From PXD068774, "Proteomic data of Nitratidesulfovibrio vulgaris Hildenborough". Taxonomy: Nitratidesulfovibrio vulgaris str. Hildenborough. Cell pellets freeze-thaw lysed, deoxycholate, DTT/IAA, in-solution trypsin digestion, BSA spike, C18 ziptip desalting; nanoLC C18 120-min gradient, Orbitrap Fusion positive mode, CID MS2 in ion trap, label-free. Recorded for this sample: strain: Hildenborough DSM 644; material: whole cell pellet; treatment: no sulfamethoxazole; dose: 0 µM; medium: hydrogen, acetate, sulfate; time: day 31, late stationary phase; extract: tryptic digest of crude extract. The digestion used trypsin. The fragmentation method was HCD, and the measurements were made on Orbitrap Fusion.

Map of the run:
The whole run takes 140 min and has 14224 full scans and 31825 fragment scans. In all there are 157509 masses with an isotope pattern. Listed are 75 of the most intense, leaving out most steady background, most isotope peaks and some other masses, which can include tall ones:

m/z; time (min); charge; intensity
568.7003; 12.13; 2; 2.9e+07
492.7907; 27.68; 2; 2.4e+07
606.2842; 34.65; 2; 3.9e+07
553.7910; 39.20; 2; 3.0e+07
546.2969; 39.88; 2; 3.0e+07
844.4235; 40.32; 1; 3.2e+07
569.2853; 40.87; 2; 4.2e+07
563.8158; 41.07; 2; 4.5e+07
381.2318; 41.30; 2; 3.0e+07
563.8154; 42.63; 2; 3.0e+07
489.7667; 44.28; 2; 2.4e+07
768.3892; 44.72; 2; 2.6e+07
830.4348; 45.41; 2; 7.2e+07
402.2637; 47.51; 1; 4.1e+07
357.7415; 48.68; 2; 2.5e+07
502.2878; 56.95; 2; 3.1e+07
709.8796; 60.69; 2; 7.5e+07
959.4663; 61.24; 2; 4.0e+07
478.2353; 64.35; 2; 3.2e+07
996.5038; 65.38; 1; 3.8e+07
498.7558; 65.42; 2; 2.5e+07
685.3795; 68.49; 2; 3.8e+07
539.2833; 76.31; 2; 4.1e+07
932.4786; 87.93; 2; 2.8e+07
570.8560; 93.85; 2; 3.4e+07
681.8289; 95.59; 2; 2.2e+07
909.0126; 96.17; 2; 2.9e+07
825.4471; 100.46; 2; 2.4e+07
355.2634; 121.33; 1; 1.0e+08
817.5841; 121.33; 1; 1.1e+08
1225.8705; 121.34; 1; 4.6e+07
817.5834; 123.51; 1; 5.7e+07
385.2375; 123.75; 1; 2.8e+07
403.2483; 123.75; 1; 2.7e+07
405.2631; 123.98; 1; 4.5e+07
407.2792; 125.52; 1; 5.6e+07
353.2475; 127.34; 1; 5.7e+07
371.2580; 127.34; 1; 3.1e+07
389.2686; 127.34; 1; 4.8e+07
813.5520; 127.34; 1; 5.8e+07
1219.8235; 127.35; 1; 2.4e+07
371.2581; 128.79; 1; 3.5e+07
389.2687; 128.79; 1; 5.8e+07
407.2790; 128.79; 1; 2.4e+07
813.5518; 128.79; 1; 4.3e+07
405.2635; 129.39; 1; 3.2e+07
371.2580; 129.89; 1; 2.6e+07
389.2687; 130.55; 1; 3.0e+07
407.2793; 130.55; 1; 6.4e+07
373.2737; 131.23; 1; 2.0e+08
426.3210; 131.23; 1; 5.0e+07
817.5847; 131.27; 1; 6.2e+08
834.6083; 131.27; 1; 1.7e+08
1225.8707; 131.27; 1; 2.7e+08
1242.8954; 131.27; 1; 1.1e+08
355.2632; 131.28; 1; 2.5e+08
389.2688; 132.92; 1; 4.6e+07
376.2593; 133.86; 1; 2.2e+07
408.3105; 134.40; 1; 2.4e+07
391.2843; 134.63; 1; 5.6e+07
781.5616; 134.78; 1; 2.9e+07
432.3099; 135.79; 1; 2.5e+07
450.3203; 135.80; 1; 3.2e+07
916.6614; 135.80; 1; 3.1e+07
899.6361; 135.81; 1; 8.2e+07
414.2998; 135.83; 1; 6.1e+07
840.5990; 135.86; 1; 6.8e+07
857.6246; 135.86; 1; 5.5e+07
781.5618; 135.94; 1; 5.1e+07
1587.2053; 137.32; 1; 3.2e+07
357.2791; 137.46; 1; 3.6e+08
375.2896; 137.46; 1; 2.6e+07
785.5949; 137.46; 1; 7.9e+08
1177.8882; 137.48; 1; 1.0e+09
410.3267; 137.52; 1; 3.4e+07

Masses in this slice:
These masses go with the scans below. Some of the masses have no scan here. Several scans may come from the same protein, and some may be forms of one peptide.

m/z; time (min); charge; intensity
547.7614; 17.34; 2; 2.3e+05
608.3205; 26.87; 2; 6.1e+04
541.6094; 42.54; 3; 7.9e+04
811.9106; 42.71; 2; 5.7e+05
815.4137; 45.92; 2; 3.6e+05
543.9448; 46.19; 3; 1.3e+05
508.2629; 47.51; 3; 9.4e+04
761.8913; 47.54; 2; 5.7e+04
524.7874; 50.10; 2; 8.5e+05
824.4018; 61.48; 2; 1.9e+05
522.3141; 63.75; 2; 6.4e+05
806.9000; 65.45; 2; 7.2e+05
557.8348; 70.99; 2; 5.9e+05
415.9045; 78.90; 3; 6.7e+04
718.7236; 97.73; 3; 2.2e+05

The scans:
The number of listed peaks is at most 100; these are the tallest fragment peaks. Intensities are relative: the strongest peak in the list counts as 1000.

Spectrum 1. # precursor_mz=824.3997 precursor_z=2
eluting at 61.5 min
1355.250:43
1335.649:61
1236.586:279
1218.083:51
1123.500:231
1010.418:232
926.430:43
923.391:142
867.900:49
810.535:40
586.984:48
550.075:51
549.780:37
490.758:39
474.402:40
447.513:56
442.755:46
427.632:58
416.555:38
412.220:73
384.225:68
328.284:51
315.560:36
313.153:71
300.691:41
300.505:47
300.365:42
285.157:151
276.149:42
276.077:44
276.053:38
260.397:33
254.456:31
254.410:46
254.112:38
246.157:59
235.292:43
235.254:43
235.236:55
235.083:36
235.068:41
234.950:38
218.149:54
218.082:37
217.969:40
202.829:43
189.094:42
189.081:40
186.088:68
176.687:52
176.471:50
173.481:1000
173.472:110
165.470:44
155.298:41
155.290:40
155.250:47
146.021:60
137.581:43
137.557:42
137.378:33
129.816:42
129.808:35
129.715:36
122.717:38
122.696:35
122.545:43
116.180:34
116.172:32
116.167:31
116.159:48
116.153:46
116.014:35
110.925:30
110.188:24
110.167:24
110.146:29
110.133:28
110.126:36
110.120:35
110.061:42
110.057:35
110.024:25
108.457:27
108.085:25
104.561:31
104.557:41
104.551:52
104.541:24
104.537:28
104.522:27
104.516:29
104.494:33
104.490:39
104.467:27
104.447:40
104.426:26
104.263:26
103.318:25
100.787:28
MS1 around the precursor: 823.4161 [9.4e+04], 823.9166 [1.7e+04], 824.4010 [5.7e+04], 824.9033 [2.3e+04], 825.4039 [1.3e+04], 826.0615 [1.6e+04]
Possible peptides:
- SGPAVIISASGMC(cam)NAGR [good, 90%]
Protein: Metallo-beta-lactamase family protein (DVU_1530, Q72BV4)
Fragment assignments:
ion	m/z
a4	285.157
b4	313.153
a5	384.225
b5	412.220
y9	923.391
y10	1010.418
y11	1123.500
y12	1236.586
y13	1335.649

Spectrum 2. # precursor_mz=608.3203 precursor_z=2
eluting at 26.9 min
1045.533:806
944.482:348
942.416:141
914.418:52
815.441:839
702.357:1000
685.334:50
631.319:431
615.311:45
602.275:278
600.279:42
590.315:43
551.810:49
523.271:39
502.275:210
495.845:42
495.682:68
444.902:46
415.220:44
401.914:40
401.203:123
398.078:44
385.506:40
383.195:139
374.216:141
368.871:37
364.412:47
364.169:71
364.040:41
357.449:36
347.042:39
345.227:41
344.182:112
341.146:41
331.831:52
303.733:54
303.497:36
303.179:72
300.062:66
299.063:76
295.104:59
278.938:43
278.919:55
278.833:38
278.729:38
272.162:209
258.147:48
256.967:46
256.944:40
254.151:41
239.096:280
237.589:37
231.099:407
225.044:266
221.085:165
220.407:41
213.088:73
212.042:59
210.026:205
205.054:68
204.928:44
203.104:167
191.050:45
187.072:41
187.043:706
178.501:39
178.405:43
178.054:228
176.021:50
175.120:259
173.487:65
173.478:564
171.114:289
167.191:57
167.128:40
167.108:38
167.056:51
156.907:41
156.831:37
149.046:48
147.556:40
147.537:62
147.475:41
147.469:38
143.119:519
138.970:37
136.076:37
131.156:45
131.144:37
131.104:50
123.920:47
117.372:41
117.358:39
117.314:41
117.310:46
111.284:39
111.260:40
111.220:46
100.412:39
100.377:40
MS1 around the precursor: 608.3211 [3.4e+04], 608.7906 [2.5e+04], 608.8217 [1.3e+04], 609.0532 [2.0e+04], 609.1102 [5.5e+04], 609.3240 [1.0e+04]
Possible peptides:
- AVTELAEQAQR [firm, 99%]
Protein: Methyl-accepting chemotaxis protein (DVU_1857, Q72AY3)
Fragment assignments:
ion	m/z
a2	143.119
b2	171.114
y1	175.120
internal-TE-CO	203.104
internal-TE-H2O	213.088
internal-TE	231.099
b3-H2O	254.151
b3	272.162
y2	303.179
internal-TEL	344.182
y3	374.216
b4-H2O	383.195
b4	401.203
internal-TELA	415.220
y4	502.275
y9 2+	523.271
y5	631.319
y6-NH3	685.334
y6	702.357
y7	815.441
y8	944.482
y9	1045.533

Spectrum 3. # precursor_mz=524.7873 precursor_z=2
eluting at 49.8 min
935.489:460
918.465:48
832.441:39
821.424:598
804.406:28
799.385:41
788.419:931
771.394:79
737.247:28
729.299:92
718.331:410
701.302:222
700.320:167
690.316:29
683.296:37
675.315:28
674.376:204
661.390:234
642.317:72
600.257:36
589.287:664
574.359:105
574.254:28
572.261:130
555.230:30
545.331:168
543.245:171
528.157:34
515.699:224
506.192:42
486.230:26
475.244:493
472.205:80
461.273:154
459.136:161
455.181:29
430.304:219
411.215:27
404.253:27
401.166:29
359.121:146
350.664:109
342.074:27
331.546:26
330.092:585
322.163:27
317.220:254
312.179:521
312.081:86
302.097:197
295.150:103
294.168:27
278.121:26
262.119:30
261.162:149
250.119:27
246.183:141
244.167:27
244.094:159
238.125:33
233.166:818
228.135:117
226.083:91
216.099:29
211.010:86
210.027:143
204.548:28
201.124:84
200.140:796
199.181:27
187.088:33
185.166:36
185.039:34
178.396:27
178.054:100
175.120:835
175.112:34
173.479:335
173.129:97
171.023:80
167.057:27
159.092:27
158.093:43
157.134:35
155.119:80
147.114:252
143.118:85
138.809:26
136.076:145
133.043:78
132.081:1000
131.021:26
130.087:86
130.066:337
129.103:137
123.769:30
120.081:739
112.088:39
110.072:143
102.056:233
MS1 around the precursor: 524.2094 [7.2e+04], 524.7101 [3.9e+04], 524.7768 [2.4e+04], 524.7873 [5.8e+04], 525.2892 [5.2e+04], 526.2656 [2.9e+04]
Possible peptides:
- LFNEDIAVK [firm, 99%]
Protein: Metallo-beta-lactamase family protein (DVU_1530, Q72BV4)
Fragment assignments:
ion	m/z
Imm-E	102.056
Imm-F	120.081
y1-H2O	129.103
y1-NH3	130.087
y1	147.114
a2	233.166
y2	246.183
b2	261.162
y3	317.220
internal-NED	359.121
y4	430.304
internal-NEDI	472.205
internal-FNED	506.192
y5	545.331
y6	674.376
y7-NH3	771.394
y7	788.419
y8-NH3	918.465
y8	935.489

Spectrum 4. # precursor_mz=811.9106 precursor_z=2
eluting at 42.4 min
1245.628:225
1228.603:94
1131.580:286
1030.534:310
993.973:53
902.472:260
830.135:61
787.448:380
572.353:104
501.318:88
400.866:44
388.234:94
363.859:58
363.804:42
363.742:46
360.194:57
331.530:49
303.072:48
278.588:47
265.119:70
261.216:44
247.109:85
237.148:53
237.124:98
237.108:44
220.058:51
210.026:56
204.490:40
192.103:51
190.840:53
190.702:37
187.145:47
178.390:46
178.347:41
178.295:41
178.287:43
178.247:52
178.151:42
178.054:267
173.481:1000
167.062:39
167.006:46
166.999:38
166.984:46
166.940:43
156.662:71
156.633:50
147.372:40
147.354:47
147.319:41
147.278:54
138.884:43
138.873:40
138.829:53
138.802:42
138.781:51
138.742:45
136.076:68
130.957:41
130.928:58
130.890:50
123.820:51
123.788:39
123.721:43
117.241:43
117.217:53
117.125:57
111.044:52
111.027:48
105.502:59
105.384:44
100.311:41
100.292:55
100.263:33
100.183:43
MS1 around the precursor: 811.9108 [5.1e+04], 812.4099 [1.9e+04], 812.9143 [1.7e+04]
Possible peptides:
- YTLNTQDSQALNVR [firm, 99%]
Protein: Metallo-beta-lactamase family protein (DVU_1530, Q72BV4)
Fragment assignments:
ion	m/z
Imm-Y	136.076
a2	237.124
b2-H2O	247.109
b2	265.119
b3-H2O	360.194
y3	388.234
y4	501.318
y5	572.353
y7	787.448
y8	902.472
y9	1030.534
y10	1131.580
y11-NH3	1228.603
y11	1245.628

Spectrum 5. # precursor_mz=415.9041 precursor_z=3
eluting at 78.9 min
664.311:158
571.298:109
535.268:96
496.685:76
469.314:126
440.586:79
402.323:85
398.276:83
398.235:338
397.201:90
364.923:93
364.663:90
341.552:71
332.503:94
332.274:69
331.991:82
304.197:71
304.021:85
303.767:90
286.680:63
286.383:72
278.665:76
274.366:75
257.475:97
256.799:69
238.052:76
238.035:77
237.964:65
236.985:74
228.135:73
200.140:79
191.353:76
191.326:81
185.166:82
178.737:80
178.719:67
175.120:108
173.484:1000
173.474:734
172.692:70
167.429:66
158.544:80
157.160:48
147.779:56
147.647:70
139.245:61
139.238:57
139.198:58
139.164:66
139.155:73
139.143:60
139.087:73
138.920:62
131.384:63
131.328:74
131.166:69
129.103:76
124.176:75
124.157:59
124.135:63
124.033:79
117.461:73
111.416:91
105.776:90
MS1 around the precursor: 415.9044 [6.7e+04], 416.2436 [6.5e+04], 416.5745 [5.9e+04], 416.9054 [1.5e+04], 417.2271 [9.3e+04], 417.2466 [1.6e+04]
Possible peptides:
- LKNIIETMQR [good, 90%]
Protein: Methyl-accepting chemotaxis protein (DVU_1857, Q72AY3)
Fragment assignments:
ion	m/z
y1	175.120
b7-NH3 2+	398.235
b4	469.314
y4	535.268
y5	664.311

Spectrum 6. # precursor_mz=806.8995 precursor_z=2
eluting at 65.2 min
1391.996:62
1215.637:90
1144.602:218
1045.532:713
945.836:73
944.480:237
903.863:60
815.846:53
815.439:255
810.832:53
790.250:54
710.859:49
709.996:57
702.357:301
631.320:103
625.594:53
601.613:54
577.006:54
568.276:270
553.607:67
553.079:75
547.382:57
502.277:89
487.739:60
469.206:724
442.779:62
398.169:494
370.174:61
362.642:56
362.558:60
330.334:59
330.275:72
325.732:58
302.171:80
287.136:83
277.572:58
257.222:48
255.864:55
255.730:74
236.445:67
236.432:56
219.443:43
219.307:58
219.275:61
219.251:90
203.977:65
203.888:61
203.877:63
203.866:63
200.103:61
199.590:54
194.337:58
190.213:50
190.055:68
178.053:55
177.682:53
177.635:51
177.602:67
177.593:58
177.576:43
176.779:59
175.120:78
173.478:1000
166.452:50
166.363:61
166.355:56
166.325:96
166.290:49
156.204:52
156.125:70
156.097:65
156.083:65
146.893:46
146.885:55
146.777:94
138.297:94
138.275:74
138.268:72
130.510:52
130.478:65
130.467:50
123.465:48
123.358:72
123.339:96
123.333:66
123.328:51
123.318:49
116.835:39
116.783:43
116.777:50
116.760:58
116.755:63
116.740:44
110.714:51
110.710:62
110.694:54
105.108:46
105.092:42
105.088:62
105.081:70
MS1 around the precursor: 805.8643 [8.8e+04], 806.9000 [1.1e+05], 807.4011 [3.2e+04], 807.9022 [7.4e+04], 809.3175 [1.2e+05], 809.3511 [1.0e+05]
Relative to scan 2, the neutral mass is about 397.16 Da heavier. Shared peaks include that scan's y1, y4, y5, y6, y7, y8 and y9. Shifted by that mass: scan 2's b2 to 568.276 (b6 here).
Possible peptides:
- (pyro)-QSAQAVTELAEQAQR [firm, 99%]
Protein: Methyl-accepting chemotaxis protein (DVU_1857, Q72AY3)
Fragment assignments:
ion	m/z
y1	175.120
internal-SAQ	287.136
a4	370.174
b4	398.169
b5	469.206
y4	502.277
b6	568.276
y5	631.320
y6	702.357
y7	815.439
y8	944.480
y9	1045.532
y10	1144.602
y11	1215.637

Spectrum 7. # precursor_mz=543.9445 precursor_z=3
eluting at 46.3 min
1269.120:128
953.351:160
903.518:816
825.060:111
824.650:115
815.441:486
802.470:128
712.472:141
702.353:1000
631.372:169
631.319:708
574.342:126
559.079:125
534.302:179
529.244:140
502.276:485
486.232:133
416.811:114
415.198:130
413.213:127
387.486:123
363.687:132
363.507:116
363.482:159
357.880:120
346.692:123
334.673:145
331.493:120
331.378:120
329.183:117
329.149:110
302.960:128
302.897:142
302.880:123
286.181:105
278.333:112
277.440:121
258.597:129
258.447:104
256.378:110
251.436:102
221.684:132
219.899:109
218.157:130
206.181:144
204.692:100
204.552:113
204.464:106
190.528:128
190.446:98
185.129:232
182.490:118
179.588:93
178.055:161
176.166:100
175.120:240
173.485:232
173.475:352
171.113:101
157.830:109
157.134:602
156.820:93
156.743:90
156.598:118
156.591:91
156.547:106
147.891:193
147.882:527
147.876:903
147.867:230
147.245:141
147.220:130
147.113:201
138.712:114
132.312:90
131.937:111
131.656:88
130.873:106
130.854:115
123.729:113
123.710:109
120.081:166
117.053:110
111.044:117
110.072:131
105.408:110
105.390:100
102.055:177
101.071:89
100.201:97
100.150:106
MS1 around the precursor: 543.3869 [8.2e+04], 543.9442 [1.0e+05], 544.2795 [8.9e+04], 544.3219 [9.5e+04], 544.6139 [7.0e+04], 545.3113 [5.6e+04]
Compared with scan 6, this peptide measures about 17.03 Da heavier. Shared peaks include scan 6's y1, y4, y5, y6 and y7. Shifted by that mass: scan 6's b4 to 415.198, b5 to 486.232.
Possible peptides:
- QSAQAVTELAEQAQR [firm, 99%]
Protein: Methyl-accepting chemotaxis protein (DVU_1857, Q72AY3)
Fragment assignments:
ion	m/z
a1	101.071
Imm-E	102.055
y1	175.120
b4	415.198
b5	486.232
y4	502.276
y5	631.319
y6	702.353
y7	815.441

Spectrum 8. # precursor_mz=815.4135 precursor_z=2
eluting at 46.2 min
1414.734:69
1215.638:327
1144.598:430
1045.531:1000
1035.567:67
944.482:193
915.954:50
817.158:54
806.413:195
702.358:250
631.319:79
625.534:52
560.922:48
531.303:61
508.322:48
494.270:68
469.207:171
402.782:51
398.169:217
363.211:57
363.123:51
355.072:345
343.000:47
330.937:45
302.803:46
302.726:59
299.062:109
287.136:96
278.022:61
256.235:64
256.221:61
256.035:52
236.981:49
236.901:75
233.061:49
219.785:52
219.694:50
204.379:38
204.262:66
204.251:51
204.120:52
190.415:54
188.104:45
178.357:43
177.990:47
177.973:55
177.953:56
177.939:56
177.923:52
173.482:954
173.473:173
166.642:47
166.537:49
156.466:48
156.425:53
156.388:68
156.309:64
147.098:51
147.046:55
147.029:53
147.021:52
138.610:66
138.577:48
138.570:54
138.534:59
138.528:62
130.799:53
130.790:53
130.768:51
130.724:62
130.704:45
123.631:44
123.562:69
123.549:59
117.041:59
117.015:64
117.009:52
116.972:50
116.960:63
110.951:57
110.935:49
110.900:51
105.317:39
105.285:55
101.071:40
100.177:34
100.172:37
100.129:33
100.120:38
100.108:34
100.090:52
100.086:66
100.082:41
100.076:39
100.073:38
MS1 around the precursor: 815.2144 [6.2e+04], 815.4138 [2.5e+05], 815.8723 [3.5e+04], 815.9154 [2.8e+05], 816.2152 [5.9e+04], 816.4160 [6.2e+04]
Relative to scan 6, this peptide measures about 17.03 Da heavier. The peaks in common include scan 6's y5, y6, y8, y9, y10 and y11.
Possible peptides:
- QSAQAVTELAEQAQR [firm, 99%]
Protein: Methyl-accepting chemotaxis protein (DVU_1857, Q72AY3)
Fragment assignments:
ion	m/z
a1	101.071
a2	188.104
b3	287.136
b4-NH3	398.169
b5-NH3	469.207
y5	631.319
y6	702.358
prec-H2O 2+	806.413
y8	944.482
y9	1045.531
y10	1144.598
y11	1215.638
y13	1414.734

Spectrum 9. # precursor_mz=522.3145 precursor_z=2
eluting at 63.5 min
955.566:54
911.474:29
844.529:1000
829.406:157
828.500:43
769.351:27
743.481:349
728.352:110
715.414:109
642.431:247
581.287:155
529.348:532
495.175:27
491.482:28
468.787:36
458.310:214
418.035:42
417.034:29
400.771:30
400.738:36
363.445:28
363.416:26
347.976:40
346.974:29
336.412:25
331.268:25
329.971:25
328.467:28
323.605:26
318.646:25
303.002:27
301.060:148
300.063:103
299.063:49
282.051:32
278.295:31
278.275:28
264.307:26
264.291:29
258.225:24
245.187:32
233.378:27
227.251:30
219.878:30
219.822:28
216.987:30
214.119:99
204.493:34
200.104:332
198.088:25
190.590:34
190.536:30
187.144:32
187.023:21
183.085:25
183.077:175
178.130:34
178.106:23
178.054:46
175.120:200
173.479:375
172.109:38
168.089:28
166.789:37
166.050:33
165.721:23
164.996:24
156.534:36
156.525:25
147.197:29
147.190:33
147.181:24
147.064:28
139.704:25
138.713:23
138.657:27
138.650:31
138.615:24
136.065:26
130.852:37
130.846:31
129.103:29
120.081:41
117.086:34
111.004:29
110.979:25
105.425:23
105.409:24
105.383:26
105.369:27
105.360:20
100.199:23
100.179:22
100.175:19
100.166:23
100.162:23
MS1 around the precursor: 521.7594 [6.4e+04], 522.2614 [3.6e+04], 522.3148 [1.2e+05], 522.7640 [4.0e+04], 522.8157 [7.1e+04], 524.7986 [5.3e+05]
Possible peptides:
- AQTTLAGLLR [firm, 99%]
Protein: Metallo-beta-lactamase family protein (DVU_1530, Q72BV4)
Fragment assignments:
ion	m/z
a2	172.109
y1	175.120
b2-NH3	183.077
b2	200.104
y4	458.310
y5	529.348
y6	642.431
y7	743.481
y8	844.529
y9-NH3	955.566

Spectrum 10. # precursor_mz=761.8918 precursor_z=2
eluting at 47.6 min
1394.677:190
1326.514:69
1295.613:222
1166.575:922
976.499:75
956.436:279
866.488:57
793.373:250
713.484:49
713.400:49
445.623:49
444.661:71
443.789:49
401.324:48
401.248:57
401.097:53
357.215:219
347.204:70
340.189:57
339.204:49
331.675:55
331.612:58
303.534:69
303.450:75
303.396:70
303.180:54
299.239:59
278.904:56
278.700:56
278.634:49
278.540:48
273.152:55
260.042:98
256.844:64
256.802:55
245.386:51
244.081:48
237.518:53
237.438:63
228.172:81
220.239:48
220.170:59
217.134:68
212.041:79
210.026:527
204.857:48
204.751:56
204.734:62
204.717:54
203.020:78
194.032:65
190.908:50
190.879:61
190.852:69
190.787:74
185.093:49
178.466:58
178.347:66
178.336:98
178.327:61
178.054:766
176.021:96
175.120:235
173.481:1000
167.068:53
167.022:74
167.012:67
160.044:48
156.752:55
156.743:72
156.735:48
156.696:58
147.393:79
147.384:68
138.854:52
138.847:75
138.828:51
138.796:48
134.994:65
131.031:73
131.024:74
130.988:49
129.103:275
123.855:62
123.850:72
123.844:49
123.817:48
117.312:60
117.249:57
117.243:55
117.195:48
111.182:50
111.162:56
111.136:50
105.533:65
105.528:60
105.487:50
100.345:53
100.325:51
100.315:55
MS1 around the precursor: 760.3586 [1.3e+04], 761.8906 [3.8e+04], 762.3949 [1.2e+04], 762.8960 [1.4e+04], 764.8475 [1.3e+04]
Possible peptides:
- KVEPLYTTEDATR [firm, 99%]
Protein: Metallo-beta-lactamase family protein (DVU_1530, Q72BV4)
Fragment assignments:
ion	m/z
y1	175.120
b2	228.172
b3-H2O	339.204
b3-NH3	340.189
y3	347.204
b3	357.215
y7	793.373
y8	956.436
y10	1166.575
y11	1295.613
y12	1394.677

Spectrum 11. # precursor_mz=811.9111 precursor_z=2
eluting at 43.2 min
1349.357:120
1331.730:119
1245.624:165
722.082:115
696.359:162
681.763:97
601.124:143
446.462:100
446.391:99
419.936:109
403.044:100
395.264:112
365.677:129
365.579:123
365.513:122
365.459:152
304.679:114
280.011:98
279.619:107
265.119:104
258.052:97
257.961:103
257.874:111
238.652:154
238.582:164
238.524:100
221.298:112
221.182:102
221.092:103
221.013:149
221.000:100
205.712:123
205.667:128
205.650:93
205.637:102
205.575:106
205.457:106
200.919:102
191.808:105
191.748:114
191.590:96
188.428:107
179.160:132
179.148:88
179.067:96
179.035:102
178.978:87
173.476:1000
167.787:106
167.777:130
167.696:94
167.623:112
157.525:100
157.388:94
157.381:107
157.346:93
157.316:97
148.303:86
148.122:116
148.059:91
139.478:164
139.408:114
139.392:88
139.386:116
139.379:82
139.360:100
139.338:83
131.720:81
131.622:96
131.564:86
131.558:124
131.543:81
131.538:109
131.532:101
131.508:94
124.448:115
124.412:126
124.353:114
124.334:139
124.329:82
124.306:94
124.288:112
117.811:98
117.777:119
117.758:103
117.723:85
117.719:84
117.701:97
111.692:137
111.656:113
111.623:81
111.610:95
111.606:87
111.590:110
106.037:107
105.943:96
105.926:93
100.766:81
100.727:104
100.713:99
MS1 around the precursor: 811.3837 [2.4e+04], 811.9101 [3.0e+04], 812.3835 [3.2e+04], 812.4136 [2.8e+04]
Possible peptides:
- YTLNTQDSQALNVR [tentative, 60%]
Protein: Metallo-beta-lactamase family protein (DVU_1530, Q72BV4), if the peptide is right
Fragment assignments:
ion	m/z
b2	265.119
y11	1245.624

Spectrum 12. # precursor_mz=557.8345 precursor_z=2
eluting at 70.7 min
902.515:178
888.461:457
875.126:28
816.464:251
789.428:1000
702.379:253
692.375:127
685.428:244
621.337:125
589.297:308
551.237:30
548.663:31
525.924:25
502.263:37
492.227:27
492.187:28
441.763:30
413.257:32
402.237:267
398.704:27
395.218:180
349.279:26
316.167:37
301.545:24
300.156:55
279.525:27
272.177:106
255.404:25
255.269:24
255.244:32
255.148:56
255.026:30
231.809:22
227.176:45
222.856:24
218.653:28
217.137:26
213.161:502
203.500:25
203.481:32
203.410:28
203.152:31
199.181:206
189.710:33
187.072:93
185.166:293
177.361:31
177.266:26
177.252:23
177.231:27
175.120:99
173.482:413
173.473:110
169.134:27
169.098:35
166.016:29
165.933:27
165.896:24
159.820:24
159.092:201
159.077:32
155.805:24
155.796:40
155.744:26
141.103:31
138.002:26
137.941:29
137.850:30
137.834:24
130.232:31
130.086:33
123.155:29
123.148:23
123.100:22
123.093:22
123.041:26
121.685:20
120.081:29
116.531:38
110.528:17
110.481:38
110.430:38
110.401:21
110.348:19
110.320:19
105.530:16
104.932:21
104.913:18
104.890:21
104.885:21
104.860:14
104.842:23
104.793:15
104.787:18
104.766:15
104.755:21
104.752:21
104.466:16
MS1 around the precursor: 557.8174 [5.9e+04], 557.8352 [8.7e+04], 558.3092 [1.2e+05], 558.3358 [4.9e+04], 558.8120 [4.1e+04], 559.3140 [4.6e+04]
Possible peptides:
- VIIPAFAVER [firm, 99%]
Protein: Metallo-beta-lactamase family protein (DVU_1530, Q72BV4)
Fragment assignments:
ion	m/z
Imm-F	120.081
y1	175.120
a2	185.166
b2	213.161
internal-AVE	300.156
internal-PAF	316.167
y7 2+	395.218
y5	621.337
y6	692.375
y7	789.428
y8	902.515
Likely interfering peptide: LIWLSETPR (2+), giving b2 227.176, b3 413.257, y4 502.263, y5 589.297, y6 702.379, y7 888.461

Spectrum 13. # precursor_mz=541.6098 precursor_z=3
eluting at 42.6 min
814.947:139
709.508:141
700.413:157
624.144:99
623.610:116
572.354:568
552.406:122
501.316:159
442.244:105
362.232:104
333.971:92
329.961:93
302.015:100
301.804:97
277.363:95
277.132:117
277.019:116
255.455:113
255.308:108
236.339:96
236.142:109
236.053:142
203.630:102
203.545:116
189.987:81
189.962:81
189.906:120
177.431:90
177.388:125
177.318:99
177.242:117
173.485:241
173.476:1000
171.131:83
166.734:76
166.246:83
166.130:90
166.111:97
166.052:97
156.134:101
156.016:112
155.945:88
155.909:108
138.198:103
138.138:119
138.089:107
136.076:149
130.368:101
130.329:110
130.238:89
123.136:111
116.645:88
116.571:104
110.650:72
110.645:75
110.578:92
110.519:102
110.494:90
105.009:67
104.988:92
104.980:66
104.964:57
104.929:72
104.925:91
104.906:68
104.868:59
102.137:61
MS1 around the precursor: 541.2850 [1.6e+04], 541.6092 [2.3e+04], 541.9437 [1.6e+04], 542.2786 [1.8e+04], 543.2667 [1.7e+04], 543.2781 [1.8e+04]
Possible peptides:
- YTLNTQDSQALNVR [tentative, 60%]
Protein: Metallo-beta-lactamase family protein (DVU_1530, Q72BV4), if the peptide is right
Fragment assignments:
ion	m/z
Imm-Y	136.076
y4	501.316
y5	572.354
y6	700.413

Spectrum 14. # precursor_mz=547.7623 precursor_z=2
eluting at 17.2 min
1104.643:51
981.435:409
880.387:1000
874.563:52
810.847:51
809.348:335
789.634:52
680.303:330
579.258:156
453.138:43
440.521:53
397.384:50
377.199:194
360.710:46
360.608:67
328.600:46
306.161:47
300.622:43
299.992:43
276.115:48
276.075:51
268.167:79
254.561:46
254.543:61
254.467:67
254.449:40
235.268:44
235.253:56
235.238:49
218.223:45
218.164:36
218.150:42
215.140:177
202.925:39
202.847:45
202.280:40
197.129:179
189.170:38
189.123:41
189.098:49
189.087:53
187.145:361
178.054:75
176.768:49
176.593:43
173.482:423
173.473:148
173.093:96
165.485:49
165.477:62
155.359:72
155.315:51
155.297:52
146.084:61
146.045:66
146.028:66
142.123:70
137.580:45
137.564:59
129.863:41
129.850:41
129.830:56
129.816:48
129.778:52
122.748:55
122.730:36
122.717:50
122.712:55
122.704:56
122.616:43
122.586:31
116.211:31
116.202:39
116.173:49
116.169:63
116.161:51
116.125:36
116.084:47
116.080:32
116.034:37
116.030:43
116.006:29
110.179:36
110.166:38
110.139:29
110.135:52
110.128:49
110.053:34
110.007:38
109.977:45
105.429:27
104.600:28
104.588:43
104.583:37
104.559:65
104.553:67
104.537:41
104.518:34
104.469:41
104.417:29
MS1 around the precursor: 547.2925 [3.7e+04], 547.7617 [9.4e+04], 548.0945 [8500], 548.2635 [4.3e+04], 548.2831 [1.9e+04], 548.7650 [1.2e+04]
Possible peptides:
- ITAETSDAMR [firm, 99%]
Protein: Methyl-accepting chemotaxis protein (DVU_1857, Q72AY3)
Fragment assignments:
ion	m/z
internal-TA	173.093
a2	187.145
internal-TS	189.087
b2-H2O	197.129
b2	215.140
b3-H2O	268.167
y2	306.161
y3	377.199
y5	579.258
y6	680.303
y7	809.348
y8	880.387
y9	981.435

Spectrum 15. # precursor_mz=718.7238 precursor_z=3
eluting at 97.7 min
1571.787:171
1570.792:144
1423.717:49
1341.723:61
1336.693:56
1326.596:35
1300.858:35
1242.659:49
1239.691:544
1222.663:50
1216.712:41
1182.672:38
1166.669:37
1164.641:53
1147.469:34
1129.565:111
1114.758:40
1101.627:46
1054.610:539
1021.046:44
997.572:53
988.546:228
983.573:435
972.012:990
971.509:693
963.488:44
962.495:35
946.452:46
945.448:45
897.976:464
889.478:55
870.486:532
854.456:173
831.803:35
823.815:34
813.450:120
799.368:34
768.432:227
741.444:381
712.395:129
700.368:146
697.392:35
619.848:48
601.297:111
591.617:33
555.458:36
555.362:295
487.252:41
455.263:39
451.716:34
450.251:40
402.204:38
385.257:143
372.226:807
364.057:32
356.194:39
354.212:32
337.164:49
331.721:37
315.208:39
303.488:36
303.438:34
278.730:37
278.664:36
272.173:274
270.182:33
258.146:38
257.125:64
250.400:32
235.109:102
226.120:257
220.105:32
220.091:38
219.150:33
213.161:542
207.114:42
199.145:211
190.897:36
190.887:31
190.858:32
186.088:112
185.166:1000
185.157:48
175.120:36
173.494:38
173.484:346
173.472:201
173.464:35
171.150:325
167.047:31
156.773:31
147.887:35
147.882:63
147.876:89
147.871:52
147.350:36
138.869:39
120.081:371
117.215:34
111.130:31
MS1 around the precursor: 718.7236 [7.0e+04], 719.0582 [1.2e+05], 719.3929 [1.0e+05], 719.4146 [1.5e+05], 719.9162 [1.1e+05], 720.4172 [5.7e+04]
Possible peptides:
- LVFSGDLGRPDALIVNDPQK [firm, 99%]
Protein: Metallo-beta-lactamase family protein (DVU_1530, Q72BV4)
Fragment assignments:
ion	m/z
Imm-F	120.081
a2	185.166
b2	213.161
y2-NH3	258.146
y3-H2O	354.212
y3	372.226
y8-NH3 2+	455.263
y4	487.252
y5	601.297
y6	700.368
y14 2+	768.432
y7	813.450
y16 2+	854.456
y17 2+	897.976
y18 2+	971.509
y18 2+ isotope	972.012
y9	997.572
y19 2+	1021.046
b13	1341.723
Likely interfering peptide: VVGQALEWGIIPR (2+), giving y1 175.120, b2 199.145, y2 272.173, y3 385.257, y5 555.362, b7 697.392, y6 741.444, y7 870.486, y8 983.573, y9 1054.610, b11 1166.669, y10 1182.672, y11 1239.691

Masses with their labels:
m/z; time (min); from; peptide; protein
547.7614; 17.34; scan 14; ITAETSDAMR; Methyl-accepting chemotaxis protein (Q72AY3)
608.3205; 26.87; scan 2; AVTELAEQAQR; Methyl-accepting chemotaxis protein (Q72AY3)
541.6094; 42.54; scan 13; YTLNTQDSQALNVR (uncertain); Metallo-beta-lactamase family protein (Q72BV4), if the peptide is right
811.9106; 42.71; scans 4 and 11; YTLNTQDSQALNVR; Metallo-beta-lactamase family protein (Q72BV4)
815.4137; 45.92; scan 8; QSAQAVTELAEQAQR; Methyl-accepting chemotaxis protein (Q72AY3)
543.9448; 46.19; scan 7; QSAQAVTELAEQAQR; Methyl-accepting chemotaxis protein (Q72AY3)
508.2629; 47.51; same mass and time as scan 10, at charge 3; KVEPLYTTEDATR; Metallo-beta-lactamase family protein (Q72BV4)
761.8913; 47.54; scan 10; KVEPLYTTEDATR; Metallo-beta-lactamase family protein (Q72BV4)
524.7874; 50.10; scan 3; LFNEDIAVK; Metallo-beta-lactamase family protein (Q72BV4)
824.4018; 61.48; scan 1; SGPAVIISASGMC(cam)NAGR; Metallo-beta-lactamase family protein (Q72BV4)
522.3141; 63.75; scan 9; AQTTLAGLLR; Metallo-beta-lactamase family protein (Q72BV4)
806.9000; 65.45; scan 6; (pyro)-QSAQAVTELAEQAQR; Methyl-accepting chemotaxis protein (Q72AY3)
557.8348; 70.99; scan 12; VIIPAFAVER; Metallo-beta-lactamase family protein (Q72BV4)
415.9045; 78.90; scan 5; LKNIIETMQR; Methyl-accepting chemotaxis protein (Q72AY3)
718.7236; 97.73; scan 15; LVFSGDLGRPDALIVNDPQK; Metallo-beta-lactamase family protein (Q72BV4)

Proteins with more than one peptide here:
- Scans 1, 3, 4, 9, 10, 12 and 15: 7 peptides of Metallo-beta-lactamase family protein (DVU_1530, Q72BV4). These scans cover residues 122-134, 183-202, 244-253, 319-349, 389-397 and 438-447 of its 536 residues. Scans 11 and 13 may belong here too.
- Scans 2, 5, 6, 7, 8 and 14: 4 peptides of Methyl-accepting chemotaxis protein (DVU_1857, Q72AY3). These scans cover residues 658-692 of its 695 residues.